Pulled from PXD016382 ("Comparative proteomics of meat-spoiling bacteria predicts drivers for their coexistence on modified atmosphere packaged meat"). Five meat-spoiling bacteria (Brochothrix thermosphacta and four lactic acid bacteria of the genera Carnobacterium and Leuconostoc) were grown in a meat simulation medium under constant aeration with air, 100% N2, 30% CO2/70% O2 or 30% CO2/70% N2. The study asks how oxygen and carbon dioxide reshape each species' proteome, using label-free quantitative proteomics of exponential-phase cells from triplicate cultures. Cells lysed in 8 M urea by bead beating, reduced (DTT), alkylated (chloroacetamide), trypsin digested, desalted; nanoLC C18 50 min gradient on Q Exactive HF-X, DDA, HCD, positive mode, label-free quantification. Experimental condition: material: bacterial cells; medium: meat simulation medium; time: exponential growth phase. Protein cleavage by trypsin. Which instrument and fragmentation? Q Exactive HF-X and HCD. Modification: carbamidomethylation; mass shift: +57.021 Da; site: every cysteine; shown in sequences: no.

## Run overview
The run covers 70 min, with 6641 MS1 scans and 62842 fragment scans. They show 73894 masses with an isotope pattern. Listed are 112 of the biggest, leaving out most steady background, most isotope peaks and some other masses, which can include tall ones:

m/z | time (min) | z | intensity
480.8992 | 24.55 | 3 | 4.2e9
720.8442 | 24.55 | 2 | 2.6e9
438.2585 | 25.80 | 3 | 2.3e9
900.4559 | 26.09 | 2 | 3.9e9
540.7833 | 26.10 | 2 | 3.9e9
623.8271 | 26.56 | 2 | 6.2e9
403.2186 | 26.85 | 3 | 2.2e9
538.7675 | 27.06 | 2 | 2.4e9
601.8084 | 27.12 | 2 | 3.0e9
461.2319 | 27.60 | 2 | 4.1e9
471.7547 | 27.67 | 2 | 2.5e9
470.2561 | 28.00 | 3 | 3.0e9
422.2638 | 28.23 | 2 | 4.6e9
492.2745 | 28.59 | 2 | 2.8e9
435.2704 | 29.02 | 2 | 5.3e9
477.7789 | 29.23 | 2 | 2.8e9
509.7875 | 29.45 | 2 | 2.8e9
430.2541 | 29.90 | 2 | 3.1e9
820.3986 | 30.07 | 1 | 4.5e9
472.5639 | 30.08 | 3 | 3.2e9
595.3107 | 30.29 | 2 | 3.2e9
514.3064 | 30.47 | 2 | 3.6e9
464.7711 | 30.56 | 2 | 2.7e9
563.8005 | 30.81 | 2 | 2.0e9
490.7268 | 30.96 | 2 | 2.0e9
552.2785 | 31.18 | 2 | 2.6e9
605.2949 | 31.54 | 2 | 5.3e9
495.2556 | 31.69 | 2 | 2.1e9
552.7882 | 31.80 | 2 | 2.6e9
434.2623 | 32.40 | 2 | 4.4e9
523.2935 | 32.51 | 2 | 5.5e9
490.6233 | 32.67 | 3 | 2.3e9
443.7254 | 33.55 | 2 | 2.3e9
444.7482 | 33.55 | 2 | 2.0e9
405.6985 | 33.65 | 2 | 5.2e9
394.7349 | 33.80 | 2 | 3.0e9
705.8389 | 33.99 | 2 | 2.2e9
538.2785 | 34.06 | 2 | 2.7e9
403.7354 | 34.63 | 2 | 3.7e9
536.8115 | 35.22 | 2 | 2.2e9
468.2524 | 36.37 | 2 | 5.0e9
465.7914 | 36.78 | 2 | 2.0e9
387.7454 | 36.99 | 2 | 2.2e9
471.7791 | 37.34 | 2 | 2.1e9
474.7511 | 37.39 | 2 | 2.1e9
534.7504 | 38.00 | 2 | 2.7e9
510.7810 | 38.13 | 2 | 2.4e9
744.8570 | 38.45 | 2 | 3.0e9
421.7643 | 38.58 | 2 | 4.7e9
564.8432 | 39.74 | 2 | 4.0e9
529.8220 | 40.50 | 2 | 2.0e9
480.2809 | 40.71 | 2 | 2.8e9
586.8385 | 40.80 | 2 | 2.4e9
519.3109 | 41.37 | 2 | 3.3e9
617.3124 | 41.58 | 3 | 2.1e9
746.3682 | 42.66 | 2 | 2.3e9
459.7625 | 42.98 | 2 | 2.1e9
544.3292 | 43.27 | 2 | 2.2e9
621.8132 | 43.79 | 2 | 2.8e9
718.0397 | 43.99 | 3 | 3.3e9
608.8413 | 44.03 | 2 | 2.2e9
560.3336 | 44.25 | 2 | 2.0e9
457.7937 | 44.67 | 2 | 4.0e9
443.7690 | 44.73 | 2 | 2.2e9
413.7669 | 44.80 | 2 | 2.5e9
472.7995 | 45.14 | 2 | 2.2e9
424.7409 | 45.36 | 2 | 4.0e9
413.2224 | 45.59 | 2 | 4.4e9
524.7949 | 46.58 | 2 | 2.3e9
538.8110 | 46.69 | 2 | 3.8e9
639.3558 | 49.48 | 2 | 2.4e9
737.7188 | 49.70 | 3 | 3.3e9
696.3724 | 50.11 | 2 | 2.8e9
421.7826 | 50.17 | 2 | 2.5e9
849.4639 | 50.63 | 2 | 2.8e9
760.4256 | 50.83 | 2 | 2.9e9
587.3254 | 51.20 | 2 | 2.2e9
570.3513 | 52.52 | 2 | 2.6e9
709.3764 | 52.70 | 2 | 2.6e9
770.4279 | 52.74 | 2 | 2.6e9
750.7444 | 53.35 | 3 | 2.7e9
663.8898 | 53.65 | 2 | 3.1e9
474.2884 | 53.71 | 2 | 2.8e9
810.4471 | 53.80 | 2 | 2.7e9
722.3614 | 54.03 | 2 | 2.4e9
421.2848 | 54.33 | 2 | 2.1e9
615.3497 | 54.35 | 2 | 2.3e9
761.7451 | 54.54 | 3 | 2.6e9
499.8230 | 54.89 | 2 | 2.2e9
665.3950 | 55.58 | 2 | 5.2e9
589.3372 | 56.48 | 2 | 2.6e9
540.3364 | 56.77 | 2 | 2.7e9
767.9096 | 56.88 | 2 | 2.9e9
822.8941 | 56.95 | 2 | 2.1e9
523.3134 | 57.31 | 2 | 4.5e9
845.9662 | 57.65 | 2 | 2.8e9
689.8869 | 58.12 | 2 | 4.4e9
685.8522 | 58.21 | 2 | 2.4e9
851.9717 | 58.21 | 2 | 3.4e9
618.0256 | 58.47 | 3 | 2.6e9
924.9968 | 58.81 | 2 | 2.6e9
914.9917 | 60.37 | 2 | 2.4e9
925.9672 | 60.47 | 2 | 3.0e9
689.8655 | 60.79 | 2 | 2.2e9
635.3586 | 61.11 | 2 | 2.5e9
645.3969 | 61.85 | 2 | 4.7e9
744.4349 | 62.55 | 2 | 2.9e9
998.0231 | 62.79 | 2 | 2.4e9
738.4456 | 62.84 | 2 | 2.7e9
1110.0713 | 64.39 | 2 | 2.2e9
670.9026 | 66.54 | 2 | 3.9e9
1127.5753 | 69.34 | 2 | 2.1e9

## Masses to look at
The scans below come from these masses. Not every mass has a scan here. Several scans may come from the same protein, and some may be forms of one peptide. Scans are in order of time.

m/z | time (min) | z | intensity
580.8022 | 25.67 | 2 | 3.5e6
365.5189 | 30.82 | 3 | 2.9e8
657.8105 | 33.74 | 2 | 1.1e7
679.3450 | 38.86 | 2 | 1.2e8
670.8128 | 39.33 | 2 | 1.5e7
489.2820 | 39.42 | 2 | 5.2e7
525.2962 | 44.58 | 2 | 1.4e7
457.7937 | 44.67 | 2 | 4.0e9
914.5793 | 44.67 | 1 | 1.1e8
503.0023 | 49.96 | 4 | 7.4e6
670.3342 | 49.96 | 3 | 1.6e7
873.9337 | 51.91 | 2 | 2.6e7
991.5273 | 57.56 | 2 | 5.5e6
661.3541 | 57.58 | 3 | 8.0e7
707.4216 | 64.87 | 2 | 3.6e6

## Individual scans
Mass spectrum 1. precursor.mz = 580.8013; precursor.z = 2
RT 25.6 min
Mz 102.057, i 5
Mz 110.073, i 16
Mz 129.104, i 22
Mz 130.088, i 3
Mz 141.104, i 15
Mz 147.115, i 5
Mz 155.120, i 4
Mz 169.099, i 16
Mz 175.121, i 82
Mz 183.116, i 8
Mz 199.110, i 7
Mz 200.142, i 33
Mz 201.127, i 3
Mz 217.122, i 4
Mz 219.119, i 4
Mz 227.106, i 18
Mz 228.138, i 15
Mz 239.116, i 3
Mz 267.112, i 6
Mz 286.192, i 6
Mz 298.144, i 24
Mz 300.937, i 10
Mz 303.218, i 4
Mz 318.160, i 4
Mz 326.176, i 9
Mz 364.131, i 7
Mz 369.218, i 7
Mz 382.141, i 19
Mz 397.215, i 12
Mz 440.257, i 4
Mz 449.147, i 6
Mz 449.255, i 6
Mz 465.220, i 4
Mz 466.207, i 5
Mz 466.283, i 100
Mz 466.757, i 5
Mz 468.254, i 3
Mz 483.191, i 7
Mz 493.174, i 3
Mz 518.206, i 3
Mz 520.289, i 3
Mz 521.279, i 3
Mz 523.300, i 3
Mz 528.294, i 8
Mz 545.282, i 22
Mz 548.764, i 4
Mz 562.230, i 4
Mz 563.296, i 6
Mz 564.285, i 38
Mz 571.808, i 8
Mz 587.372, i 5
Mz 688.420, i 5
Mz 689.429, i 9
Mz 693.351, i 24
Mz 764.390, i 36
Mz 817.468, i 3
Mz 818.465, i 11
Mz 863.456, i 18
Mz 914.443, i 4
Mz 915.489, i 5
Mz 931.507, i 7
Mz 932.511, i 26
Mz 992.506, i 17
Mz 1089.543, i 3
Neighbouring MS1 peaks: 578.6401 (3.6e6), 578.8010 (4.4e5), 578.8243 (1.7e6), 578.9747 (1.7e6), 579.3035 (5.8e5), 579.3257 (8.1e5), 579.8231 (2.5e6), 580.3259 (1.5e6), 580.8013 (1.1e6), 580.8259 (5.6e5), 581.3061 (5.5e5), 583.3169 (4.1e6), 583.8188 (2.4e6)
Match: APEVAGASTTEK (confidence 99%)
From: Heme uptake protein IsdC (isdC, A0AAW9K9X2)
Fragment annotation: 764.390 y8, 298.144 b3, 693.351 y7, 545.282 y11^2, 129.104 y1-H2O, 863.456 y9, 992.506 y10, 169.099 b2, 228.138 internal VAG, 141.104 a2, 397.215 b4, 326.176 internal PEV, 369.218 a4, 102.057 imm E, 147.115 y1, 440.257 a5, 468.254 b5, 130.088 y1-NH3

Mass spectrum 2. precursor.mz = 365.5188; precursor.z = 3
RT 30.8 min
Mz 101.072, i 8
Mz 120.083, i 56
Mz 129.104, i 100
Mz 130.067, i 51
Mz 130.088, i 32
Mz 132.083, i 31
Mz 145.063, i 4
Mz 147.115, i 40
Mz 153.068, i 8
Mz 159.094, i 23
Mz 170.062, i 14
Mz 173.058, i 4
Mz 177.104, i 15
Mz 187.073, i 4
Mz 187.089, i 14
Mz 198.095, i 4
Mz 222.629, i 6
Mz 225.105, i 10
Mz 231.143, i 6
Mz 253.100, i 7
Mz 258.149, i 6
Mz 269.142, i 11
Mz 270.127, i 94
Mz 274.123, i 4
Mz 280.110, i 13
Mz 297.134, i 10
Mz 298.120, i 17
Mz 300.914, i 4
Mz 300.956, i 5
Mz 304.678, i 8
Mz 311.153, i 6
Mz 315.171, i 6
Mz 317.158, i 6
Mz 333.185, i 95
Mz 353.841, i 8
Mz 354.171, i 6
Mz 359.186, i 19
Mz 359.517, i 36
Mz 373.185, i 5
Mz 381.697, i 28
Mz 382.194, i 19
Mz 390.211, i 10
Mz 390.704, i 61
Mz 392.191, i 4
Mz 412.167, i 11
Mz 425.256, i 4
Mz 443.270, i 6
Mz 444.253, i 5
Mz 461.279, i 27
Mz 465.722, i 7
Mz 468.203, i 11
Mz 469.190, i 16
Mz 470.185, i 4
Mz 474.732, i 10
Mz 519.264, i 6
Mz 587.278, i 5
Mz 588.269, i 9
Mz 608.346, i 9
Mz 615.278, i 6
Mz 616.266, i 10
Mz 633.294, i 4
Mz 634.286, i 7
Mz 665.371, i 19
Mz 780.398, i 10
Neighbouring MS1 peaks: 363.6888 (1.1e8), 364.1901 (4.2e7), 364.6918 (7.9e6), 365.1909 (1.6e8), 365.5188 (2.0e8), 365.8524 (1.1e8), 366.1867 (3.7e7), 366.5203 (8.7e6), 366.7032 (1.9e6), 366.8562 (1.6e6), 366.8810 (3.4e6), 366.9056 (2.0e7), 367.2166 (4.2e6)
Match: not identified

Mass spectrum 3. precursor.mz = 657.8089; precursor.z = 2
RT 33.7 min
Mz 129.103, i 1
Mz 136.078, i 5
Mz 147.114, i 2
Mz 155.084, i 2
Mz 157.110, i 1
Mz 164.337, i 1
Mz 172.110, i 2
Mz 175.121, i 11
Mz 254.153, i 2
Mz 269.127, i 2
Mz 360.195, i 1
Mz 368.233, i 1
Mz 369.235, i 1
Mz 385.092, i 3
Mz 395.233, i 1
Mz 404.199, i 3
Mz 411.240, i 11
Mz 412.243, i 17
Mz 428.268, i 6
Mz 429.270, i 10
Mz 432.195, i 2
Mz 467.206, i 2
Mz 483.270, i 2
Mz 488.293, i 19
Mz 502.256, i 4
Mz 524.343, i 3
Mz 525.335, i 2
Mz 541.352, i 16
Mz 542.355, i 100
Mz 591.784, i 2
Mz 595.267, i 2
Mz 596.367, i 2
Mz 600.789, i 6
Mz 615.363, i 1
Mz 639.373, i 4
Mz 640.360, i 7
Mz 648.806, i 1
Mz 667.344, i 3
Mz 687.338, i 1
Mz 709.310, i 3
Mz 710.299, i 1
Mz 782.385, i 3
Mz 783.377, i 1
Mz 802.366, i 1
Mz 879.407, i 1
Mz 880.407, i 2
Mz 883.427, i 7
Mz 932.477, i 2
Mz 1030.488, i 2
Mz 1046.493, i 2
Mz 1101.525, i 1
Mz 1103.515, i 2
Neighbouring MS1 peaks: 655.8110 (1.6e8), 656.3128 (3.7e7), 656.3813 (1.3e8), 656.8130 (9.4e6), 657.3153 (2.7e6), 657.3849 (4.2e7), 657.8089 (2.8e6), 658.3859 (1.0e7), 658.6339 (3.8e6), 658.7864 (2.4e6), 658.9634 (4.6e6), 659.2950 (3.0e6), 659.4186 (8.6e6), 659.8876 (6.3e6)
Match: GGPGYTDGSQFTK (confidence 90%)
From: Probable succinyl-diaminopimelate desuccinylase (RAK27_11015, A0AAW9K3S5)
Fragment annotation: 883.427 y8, 600.789 y11^2, 136.078 imm Y, 404.199 a5, 667.344 y6, 782.385 y7, 269.127 b4, 1046.493 y9, 1103.515 y10, 591.784 y11-H2O^2, 432.195 b5, 147.114 y1, 648.806 precursor-H2O^2, 395.233 y3, 129.103 y1-H2O

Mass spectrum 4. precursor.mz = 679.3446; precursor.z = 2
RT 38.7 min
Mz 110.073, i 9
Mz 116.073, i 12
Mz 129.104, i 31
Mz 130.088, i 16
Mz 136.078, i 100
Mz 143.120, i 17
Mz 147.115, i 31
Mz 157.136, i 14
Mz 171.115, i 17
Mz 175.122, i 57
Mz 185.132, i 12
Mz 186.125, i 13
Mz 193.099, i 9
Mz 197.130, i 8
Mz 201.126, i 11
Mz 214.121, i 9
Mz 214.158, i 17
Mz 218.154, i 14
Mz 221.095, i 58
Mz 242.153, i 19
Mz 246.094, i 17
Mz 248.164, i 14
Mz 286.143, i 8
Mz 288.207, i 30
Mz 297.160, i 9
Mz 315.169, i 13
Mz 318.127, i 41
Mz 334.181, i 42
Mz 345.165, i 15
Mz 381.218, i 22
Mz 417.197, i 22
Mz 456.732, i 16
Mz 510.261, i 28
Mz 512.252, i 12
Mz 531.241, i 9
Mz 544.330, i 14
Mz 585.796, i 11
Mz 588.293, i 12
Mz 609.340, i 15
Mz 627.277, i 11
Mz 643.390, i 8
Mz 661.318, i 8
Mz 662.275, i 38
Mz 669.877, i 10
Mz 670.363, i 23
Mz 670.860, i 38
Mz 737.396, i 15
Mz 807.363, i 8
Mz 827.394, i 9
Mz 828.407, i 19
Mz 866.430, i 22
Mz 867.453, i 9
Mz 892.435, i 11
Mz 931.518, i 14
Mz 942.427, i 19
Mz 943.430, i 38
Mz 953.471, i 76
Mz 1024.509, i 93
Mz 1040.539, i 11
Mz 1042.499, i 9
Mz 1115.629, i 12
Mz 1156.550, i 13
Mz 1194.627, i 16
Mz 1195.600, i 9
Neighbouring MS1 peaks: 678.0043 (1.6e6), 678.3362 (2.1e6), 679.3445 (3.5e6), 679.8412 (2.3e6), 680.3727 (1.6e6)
Match: YGIASEQVEYAK (confidence 99%)
From: Probable succinyl-diaminopimelate desuccinylase (RAK27_11015, A0AAW9K3S5)
Fragment annotation: 136.078 imm Y, 1024.509 y9, 953.471 y8, 221.095 b2, 334.181 b3, 129.104 y1-H2O, 147.115 y1, 510.261 y4, 381.218 y3, 866.430 y7, 242.153 internal GIA, 130.088 y1-NH3, 1194.627 y11, 737.396 y6, 218.154 y2, 201.126 y2-NH3, 193.099 a2

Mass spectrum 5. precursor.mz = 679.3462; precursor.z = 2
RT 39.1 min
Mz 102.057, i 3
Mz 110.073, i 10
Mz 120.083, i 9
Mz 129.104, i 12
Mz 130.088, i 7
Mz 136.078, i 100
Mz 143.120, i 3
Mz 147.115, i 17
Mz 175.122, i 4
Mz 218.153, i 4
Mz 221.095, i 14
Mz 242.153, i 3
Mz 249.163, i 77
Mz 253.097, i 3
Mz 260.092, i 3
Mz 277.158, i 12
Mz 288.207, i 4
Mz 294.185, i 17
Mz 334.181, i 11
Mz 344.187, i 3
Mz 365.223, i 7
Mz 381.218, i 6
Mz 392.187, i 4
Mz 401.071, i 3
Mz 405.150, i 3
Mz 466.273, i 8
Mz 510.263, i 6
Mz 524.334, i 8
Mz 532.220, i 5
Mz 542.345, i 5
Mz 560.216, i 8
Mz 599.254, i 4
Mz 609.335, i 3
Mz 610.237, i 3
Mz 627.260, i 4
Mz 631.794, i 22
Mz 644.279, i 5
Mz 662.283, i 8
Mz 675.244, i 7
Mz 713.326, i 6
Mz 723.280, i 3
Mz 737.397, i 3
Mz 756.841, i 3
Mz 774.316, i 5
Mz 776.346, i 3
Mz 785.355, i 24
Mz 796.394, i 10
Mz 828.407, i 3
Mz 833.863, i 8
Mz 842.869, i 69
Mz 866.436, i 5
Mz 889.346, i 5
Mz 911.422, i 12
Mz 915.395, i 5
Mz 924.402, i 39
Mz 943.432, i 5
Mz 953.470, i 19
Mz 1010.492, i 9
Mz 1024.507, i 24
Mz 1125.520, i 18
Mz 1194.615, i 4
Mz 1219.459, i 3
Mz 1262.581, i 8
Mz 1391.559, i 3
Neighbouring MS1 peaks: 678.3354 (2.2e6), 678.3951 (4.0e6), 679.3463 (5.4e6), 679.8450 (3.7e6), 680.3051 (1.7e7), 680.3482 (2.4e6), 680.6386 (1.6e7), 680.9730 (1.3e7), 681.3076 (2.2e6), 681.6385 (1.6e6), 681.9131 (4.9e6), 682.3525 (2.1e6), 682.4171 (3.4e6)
Same precursor as scan 4 and at about the same time. Recurring here: that scan's y2, y3, y4, y6, y7, y8, y9 and y11.
Match: YGIASEQVEYAK (confidence 99%)
From: Probable succinyl-diaminopimelate desuccinylase (RAK27_11015, A0AAW9K3S5)
Fragment annotation: 136.078 imm Y, 1024.507 y9, 953.470 y8, 147.115 y1, 221.095 b2, 129.104 y1-H2O, 334.181 b3, 130.088 y1-NH3, 381.218 y3, 510.263 y4, 866.436 y7, 1194.615 y11, 218.153 y2, 392.187 internal VEY, 737.397 y6, 609.335 y5, 102.057 imm E, 242.153 internal GIA

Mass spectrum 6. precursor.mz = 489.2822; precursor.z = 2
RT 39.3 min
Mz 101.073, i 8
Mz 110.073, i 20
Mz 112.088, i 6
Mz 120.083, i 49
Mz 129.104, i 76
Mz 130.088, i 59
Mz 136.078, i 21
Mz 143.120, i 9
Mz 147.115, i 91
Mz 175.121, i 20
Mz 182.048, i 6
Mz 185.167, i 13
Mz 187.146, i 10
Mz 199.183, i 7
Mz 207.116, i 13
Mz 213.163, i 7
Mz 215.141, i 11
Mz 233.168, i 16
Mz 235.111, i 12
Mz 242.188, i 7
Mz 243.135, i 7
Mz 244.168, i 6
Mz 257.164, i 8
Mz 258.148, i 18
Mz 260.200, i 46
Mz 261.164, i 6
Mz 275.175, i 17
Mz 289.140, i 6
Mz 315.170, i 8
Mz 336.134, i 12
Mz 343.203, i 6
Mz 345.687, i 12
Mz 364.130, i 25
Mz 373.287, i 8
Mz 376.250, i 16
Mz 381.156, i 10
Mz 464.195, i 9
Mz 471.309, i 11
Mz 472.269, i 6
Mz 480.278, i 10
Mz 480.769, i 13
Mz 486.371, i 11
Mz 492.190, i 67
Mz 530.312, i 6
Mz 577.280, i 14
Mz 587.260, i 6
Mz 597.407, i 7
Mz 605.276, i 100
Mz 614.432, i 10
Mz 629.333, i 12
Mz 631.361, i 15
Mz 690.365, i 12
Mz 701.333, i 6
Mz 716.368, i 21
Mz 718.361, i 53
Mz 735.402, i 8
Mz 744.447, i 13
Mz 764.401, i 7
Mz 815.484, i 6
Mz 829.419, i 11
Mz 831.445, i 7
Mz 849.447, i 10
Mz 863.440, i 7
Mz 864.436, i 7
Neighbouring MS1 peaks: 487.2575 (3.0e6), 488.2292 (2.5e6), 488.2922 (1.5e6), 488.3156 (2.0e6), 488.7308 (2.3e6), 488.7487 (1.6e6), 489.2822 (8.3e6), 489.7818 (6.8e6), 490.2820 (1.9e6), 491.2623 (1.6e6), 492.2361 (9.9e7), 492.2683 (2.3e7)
Match: (pyro)-QDHQLILK (confidence 99%)
From: Probable succinyl-diaminopimelate desuccinylase (RAK27_11015, A0AAW9K3S5)
Fragment annotation: 605.276 b5, 147.115 y1, 129.104 y1-H2O, 492.190 b4, 130.088 y1-NH3, 718.361 b6, 260.200 y2, 364.130 b3, 110.073 imm H, 376.250 y6^2, 577.280 a5, 480.769 precursor-NH3^2, 336.134 a3, 690.365 a6, 486.371 y4, 614.432 y5, 480.278 precursor-H2O^2, 381.156 internal DHQ, 464.195 a4, 373.287 y3, 101.073 imm Q, 831.445 b7, 242.188 y2-H2O, 597.407 y5-NH3, 587.260 b5-H2O, 701.333 b6-NH3

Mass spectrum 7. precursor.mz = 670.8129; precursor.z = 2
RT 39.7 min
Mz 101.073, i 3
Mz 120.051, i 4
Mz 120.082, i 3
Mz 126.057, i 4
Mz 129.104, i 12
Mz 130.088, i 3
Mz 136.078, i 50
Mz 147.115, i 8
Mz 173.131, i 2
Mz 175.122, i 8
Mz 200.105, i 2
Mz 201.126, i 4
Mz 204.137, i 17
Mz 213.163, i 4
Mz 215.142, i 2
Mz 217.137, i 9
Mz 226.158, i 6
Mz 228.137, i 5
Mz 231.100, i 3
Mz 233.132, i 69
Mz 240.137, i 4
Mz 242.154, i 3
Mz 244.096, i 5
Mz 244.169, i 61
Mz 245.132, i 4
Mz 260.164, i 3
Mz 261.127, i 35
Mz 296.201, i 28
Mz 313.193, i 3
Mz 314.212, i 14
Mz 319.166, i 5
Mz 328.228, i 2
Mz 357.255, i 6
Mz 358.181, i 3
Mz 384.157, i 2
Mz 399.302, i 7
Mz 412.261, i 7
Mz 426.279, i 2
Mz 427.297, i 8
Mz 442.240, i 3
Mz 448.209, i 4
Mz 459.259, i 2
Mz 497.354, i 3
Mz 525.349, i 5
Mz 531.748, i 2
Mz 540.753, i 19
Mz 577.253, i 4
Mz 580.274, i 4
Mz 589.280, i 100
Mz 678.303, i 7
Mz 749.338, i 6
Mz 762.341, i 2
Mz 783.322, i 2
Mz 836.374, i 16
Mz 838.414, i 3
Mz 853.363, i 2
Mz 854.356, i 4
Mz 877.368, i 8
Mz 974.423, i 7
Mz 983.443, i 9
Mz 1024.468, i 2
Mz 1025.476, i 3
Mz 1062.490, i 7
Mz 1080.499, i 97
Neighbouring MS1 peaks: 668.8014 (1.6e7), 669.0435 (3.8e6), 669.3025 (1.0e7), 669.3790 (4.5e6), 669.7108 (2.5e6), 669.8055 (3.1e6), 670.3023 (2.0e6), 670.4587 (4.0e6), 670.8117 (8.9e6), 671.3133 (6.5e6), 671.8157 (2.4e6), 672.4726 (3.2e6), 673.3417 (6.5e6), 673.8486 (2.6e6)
Match: YPPFSATEEDGK (confidence 99%)
From: Probable succinyl-diaminopimelate desuccinylase (RAK27_11015, A0AAW9K3S5)
Fragment annotation: 589.280 y11^2, 1080.499 y10, 233.132 a2, 136.078 imm Y, 261.127 b2, 540.753 y10^2, 204.137 y2, 836.374 y8, 129.104 y1-H2O, 983.443 y9, 217.137 internal PF-CO, 147.115 y1, 678.303 y6, 1062.490 y10-H2O, 749.338 y7, 319.166 y3, 245.132 internal PF, 580.274 y11-H2O^2, 448.209 y4, 577.253 y5, 231.100 internal TE, 120.082 imm F, 130.088 y1-NH3, 358.181 b3, 531.748 y10-H2O^2

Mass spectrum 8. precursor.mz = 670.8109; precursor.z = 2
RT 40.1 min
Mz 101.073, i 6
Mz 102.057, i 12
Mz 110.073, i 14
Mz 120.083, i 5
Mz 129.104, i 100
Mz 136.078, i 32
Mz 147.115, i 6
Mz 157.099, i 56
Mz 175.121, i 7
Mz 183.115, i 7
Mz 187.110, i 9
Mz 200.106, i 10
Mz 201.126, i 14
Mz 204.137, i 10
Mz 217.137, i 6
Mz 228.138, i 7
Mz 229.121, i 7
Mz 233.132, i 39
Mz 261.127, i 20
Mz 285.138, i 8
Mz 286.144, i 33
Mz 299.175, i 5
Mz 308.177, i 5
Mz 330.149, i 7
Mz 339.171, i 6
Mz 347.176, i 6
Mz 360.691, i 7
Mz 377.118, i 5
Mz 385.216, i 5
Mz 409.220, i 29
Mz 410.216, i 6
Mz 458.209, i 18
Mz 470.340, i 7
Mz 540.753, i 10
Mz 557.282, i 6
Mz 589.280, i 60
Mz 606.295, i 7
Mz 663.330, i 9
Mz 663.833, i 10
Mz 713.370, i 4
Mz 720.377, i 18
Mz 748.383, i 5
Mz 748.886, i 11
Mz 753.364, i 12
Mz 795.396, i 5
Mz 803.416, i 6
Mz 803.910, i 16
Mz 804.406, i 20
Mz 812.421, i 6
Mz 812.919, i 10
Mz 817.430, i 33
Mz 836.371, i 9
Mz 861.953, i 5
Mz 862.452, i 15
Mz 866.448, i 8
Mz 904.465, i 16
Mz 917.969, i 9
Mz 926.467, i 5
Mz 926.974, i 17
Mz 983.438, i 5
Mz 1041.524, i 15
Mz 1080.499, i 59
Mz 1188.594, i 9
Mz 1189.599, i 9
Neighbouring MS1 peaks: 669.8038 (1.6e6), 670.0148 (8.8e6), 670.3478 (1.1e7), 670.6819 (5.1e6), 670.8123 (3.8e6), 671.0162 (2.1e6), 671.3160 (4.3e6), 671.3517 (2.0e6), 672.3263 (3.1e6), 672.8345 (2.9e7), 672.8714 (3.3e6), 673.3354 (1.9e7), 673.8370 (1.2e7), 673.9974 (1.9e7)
Same precursor as scan 7 and at about the same time. Shared peaks include that scan's b2, y1, y2, y8, y9, y10, y10^2 and y11^2.
Match: YPPFSATEEDGK (confidence 99%)
From: Probable succinyl-diaminopimelate desuccinylase (RAK27_11015, A0AAW9K3S5)
Fragment annotation: 129.104 y1-H2O, 589.280 y11^2, 1080.499 y10, 233.132 a2, 136.078 imm Y, 261.127 b2, 102.057 imm E, 204.137 y2, 540.753 y10^2, 187.110 y2-NH3, 836.371 y8, 147.115 y1, 983.438 y9, 120.083 imm F
Apparently also in the isolation window: GVEVQAVHFHSPPYTSPR (3+, m/z 670.02): 157.099 b2, 175.121 y1, 286.144 b3, 385.216 b4, 720.377 y6, 817.430 y7, 904.465 y8, 1041.524 y9, 1188.594 y10

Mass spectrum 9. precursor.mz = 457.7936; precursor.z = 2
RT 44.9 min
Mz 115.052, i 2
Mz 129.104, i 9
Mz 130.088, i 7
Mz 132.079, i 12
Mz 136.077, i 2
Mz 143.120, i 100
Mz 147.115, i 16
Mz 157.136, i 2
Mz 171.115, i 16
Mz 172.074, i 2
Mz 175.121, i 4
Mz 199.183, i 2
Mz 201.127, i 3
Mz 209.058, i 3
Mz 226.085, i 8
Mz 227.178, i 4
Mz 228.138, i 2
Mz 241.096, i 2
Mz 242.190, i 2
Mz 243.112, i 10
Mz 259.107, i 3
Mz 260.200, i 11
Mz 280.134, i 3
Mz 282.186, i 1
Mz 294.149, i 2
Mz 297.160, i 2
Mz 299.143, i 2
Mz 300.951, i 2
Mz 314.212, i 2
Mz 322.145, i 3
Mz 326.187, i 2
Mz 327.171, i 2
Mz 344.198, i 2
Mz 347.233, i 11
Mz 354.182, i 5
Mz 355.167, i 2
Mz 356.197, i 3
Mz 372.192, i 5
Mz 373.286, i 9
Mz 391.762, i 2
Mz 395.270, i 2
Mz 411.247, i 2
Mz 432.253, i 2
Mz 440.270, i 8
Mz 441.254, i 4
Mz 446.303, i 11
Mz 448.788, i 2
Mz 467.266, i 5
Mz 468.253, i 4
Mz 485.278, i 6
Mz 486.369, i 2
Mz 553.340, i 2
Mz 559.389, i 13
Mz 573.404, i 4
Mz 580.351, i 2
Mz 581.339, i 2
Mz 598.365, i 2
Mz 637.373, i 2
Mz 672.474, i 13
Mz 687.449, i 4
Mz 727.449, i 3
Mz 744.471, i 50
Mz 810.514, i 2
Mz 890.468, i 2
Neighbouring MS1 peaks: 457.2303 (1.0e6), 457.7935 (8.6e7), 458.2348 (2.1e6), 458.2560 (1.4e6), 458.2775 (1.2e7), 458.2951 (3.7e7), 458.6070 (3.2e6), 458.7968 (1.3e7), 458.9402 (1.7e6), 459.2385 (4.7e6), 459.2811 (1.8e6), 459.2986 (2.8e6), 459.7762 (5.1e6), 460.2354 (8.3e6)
Match: NQLIVSLK (confidence 95%)
From: a variant or close relative of Probable succinyl-diaminopimelate desuccinylase (RAK27_11015, A0AAW9K3S5)
Fragment annotation: 147.115 y1, 672.474 y6, 559.389 y5, 446.303 y4, 260.200 y2, 347.233 y3, 243.112 b2, 129.104 y1-H2O, 226.085 b2-NH3, 130.088 y1-NH3, 356.197 b3, 448.788 precursor-H2O^2, 391.762 y7-H2O^2, 242.190 y2-H2O, 637.373 b6-H2O
Apparently also in the isolation window: GIGNSILIK (2+, m/z 457.79): 171.115 b2, 228.138 b3, 373.286 y3, 486.369 y4, 573.404 y5, 687.449 y6, 744.471 y7

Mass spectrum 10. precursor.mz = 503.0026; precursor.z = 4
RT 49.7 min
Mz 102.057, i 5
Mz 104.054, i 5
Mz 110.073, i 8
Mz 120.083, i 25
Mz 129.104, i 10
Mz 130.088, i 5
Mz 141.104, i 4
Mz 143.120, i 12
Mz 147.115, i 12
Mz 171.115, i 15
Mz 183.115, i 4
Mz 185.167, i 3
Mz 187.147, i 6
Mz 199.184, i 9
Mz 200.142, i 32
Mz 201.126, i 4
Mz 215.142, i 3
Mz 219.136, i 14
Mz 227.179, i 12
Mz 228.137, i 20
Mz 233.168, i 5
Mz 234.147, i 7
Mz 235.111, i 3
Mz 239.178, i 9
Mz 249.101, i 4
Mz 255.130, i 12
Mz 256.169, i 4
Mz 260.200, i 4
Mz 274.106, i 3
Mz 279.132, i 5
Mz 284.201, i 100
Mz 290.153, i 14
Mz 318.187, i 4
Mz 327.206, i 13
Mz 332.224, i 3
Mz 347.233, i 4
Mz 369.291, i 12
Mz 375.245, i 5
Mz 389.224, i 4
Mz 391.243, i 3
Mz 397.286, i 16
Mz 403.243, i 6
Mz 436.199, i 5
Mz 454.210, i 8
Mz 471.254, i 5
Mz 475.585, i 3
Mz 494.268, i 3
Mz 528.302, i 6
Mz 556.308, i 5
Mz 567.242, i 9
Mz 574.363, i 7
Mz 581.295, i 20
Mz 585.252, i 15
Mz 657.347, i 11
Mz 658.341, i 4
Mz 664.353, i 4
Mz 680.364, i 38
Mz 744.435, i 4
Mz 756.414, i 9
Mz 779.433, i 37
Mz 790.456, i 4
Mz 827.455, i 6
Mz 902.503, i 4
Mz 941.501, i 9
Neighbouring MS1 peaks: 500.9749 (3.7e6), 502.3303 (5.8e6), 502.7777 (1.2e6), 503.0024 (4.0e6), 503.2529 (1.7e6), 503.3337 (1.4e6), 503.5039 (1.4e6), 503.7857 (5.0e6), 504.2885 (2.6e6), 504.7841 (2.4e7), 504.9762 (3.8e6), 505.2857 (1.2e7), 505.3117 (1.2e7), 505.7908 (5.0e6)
Match: TAHGSMPSEGINAVEHMLK (confidence 99%)
From: Probable succinyl-diaminopimelate desuccinylase (RAK27_11015, A0AAW9K3S5)
Fragment annotation: 585.252 b6, 147.115 y1, 657.347 y5, 129.104 y1-H2O, 941.501 y8, 567.242 b6-H2O, 756.414 y6, 110.073 imm H, 454.210 b5, 528.302 y4, 827.455 y7, 130.088 y1-NH3, 471.254 y8^2, 104.054 imm M, 102.057 imm E, 436.199 b5-H2O, 556.308 y10^2, 260.200 y2, 664.353 y12^2, 391.243 y3, 475.585 y13^3

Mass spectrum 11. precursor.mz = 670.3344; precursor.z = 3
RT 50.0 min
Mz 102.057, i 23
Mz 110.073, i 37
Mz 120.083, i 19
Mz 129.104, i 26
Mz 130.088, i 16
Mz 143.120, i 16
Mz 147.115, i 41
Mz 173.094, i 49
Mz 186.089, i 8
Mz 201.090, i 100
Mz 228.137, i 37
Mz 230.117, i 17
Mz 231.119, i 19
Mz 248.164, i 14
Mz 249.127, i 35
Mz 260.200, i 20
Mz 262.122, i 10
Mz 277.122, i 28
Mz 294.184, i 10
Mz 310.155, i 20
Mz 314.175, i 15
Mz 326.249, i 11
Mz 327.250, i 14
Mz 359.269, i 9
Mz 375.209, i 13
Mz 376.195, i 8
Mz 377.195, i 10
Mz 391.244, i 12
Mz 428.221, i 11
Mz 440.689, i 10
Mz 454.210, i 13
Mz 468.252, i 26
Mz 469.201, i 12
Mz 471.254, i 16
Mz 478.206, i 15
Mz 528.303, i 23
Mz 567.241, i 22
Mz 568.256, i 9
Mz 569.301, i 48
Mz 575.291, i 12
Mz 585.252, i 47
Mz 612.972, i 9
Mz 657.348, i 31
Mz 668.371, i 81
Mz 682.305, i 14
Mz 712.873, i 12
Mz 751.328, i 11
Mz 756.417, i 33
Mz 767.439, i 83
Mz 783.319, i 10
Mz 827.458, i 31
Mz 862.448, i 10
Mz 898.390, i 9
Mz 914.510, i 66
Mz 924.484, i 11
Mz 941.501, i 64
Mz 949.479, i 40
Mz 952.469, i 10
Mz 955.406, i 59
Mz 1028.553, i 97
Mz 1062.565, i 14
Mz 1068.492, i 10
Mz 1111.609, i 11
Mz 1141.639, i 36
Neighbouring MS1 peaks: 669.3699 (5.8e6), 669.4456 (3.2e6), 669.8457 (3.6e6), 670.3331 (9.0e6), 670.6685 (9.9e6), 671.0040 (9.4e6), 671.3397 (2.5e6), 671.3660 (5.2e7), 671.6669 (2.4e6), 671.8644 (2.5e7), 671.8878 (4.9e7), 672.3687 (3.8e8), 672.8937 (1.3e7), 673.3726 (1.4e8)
The same neutral mass as scan 10, in a different charge state and at about the same time. Recurring here: scan 10's y2, y3, y4, y5, y6, y7, y8 and y8^2.
Match: TAHGSMPSEGINAVEHMLK (confidence 99%)
From: Probable succinyl-diaminopimelate desuccinylase (RAK27_11015, A0AAW9K3S5)
Fragment annotation: 941.501 y8, 955.406 b10, 173.094 b2, 585.252 b6, 147.115 y1, 110.073 imm H, 756.417 y6, 657.348 y5, 827.458 y7, 129.104 y1-H2O, 102.057 imm E, 528.303 y4, 567.241 b6-H2O, 260.200 y2, 310.155 b3, 130.088 y1-NH3, 471.254 y8^2, 478.206 b10^2, 682.305 b7, 454.210 b5, 469.201 b10-H2O^2, 712.873 y13^2, 391.244 y3, 1111.609 y10, 751.328 b8-H2O, 440.689 b9-H2O^2, 1068.492 b11, 612.972 y17^3, 898.390 b9

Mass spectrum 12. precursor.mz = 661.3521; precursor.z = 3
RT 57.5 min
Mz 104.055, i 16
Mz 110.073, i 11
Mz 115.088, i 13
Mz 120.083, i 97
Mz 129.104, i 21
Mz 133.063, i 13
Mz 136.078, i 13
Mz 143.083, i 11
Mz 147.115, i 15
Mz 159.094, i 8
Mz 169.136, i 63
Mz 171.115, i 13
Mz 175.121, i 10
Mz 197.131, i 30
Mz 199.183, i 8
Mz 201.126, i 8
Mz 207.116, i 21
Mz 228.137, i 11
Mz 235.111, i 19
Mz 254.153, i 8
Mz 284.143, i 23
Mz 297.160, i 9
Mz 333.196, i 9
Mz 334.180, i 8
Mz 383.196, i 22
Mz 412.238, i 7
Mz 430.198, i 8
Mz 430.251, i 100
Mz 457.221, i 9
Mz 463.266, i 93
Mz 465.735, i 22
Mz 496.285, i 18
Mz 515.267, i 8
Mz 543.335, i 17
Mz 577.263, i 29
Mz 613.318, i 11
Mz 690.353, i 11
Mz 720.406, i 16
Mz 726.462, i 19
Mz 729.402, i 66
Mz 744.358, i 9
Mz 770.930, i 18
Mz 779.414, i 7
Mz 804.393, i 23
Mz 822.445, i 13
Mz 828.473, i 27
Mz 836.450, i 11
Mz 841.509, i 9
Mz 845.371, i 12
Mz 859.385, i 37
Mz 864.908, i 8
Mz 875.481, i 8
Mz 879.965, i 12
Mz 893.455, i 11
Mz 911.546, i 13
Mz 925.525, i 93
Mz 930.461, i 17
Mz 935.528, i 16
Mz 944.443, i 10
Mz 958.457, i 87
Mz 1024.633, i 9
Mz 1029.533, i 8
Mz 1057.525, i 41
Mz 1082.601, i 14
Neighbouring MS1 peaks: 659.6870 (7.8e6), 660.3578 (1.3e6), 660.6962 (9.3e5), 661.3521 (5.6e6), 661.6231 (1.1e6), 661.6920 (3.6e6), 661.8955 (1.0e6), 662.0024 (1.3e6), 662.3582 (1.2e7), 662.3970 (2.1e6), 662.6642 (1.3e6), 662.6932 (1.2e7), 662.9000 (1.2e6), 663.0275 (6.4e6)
Match: LGFTGHMDVVPVGEIPWK (confidence 99%)
From: Probable succinyl-diaminopimelate desuccinylase (RAK27_11015, A0AAW9K3S5)
Fragment annotation: 430.251 y3, 120.083 imm F, 463.266 y8^2, 925.525 y8, 958.457 b9, 729.402 y6, 169.136 internal VP-CO, 1057.525 b10, 859.385 b8, 197.131 internal VP, 828.473 y7, 284.143 internal PW, 383.196 internal PVGE, 207.116 y3-NH3^2, 129.104 y1-H2O, 496.285 internal PVGEI, 543.335 y4, 930.461 a9, 104.055 imm M, 147.115 y1, 171.115 b2, 110.073 imm H, 613.318 b6, 744.358 b7, 333.196 y2, 254.153 internal PVG, 159.094 imm W, 1029.533 a10, 430.198 b8^2, 412.238 y3-H2O

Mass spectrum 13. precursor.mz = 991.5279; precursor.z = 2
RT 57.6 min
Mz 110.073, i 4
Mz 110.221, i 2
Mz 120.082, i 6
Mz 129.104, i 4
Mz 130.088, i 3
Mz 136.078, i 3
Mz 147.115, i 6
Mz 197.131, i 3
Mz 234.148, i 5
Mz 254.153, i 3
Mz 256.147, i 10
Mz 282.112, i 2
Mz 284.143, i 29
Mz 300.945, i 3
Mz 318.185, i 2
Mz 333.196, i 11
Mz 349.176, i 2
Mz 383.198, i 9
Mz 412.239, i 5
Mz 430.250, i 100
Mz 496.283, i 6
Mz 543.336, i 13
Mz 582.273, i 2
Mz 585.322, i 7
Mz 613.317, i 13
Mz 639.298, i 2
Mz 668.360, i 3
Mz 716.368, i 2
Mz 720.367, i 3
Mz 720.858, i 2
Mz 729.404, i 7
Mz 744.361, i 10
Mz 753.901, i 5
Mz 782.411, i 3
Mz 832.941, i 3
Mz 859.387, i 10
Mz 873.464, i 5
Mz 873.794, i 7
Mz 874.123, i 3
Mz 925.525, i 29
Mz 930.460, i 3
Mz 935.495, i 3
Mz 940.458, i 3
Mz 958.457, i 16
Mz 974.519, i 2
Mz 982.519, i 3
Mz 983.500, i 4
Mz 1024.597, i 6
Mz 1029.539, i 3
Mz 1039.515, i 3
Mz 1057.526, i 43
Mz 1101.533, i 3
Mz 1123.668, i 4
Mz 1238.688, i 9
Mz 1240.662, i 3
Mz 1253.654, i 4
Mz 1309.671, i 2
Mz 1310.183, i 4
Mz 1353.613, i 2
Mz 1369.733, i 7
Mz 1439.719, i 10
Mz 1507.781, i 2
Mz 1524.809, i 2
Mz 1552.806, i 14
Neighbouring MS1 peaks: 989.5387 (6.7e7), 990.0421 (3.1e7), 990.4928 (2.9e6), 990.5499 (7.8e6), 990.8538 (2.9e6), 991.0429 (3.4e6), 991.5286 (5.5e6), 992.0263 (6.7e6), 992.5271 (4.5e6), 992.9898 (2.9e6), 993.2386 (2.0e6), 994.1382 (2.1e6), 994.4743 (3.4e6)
The same neutral mass as scan 12, at another charge and at about the same time. Recurring here: that scan's b9, b10, y1, y2, y3, y4, y6 and y8.
Match: LGFTGHMDVVPVGEIPWK (confidence 99%)
From: Probable succinyl-diaminopimelate desuccinylase (RAK27_11015, A0AAW9K3S5)
Fragment annotation: 430.250 y3, 1057.526 b10, 284.143 internal PW, 925.525 y8, 958.457 b9, 1552.806 b15, 613.317 b6, 543.336 y4, 333.196 y2, 256.147 internal PW-CO, 1439.719 b14, 859.387 b8, 744.361 b7, 383.198 internal PVGE, 1238.688 y11, 585.322 a6, 1369.733 y12, 729.404 y6, 147.115 y1, 496.283 internal PVGEI, 1024.597 y9, 120.082 imm F, 412.239 y3-H2O, 753.901 y13^2, 129.104 y1-H2O, 1253.654 b12, 1123.668 y10, 110.073 imm H, 982.519 precursor-H2O^2, 130.088 y1-NH3, 930.460 a9, 720.367 b14^2, 1039.515 b10-H2O, 197.131 internal VP, 832.941 y15^2, 782.411 y14^2, 254.153 internal PVG, 1524.809 a15, 716.368 a7, 318.185 b3

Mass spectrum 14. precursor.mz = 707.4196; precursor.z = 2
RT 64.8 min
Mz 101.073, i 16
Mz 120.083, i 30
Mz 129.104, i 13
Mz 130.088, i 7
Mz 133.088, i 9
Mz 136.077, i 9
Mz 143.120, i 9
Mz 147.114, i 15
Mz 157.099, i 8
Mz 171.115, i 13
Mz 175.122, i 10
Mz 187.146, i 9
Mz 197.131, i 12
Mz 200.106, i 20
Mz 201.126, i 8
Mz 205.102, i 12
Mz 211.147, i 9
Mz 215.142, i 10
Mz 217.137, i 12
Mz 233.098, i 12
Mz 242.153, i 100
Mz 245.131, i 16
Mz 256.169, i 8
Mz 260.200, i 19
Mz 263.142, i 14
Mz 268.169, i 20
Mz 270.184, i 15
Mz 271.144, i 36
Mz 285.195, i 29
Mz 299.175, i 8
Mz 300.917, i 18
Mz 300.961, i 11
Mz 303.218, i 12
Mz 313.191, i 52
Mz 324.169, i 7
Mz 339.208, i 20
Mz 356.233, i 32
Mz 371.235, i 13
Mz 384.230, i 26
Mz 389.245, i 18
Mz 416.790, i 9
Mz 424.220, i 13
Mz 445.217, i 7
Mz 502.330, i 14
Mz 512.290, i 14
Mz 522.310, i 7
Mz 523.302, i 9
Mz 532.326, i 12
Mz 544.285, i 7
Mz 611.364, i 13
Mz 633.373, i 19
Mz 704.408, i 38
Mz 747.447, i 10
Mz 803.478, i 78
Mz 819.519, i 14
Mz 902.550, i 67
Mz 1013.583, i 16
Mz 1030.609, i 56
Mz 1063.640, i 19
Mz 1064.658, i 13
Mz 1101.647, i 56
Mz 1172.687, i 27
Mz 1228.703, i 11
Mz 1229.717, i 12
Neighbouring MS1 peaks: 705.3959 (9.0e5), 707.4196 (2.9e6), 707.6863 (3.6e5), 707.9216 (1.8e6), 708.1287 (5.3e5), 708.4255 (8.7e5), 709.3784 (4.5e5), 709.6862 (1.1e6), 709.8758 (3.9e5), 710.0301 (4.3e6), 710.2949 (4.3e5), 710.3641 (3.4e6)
Match: AGLAAQVVAMIELK (confidence 99%)
From: Probable succinyl-diaminopimelate desuccinylase (RAK27_11015, A0AAW9K3S5)
Fragment annotation: 242.153 b3, 803.478 y7, 902.550 y8, 1101.647 y10, 1030.609 y9, 313.191 b4, 704.408 y6, 271.144 internal AAQ, 356.233 a5, 285.195 a4, 1172.687 y11, 384.230 b5, 200.106 internal AQ, 260.200 y2, 633.373 y5, 389.245 y3, 1013.583 y9-NH3, 101.073 a2, 147.114 y1, 270.184 internal VVA, 502.330 y4, 512.290 b6, 129.104 y1-H2O, 611.364 b7, 371.235 y3-H2O, 171.115 internal GL, 143.120 internal GL-CO, 299.175 internal AQV, 256.169 internal LAA, 445.217 internal AMIE, 130.088 y1-NH3

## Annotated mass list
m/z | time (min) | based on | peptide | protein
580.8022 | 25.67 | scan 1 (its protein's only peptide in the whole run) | APEVAGASTTEK | isdC (rests on one peptide)
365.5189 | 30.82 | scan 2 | unknown | -
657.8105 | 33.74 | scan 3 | GGPGYTDGSQFTK | Probable succinyl-diaminopimelate desuccinylase (A0AAW9K3S5)
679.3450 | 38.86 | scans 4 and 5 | YGIASEQVEYAK | Probable succinyl-diaminopimelate desuccinylase (A0AAW9K3S5)
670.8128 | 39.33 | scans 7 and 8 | YPPFSATEEDGK | Probable succinyl-diaminopimelate desuccinylase (A0AAW9K3S5)
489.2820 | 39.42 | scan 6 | (pyro)-QDHQLILK | Probable succinyl-diaminopimelate desuccinylase (A0AAW9K3S5)
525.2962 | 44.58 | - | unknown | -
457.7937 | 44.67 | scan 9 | NQLIVSLK | a variant or close relative of Probable succinyl-diaminopimelate desuccinylase (A0AAW9K3S5)
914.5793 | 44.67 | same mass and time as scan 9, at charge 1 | NQLIVSLK | a variant or close relative of Probable succinyl-diaminopimelate desuccinylase (A0AAW9K3S5)
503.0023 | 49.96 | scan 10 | TAHGSMPSEGINAVEHMLK | Probable succinyl-diaminopimelate desuccinylase (A0AAW9K3S5)
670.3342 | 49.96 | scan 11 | TAHGSMPSEGINAVEHMLK | Probable succinyl-diaminopimelate desuccinylase (A0AAW9K3S5)
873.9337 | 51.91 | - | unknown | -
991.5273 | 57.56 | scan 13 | LGFTGHMDVVPVGEIPWK | Probable succinyl-diaminopimelate desuccinylase (A0AAW9K3S5)
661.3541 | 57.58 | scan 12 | LGFTGHMDVVPVGEIPWK | Probable succinyl-diaminopimelate desuccinylase (A0AAW9K3S5)
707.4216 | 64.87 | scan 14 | AGLAAQVVAMIELK | Probable succinyl-diaminopimelate desuccinylase (A0AAW9K3S5)

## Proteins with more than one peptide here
- Scans 3, 4, 5, 6, 7, 8, 9, 10, 11, 12, 13 and 14: 8 peptides of Probable succinyl-diaminopimelate desuccinylase (RAK27_11015, A0AAW9K3S5) or of its close relatives.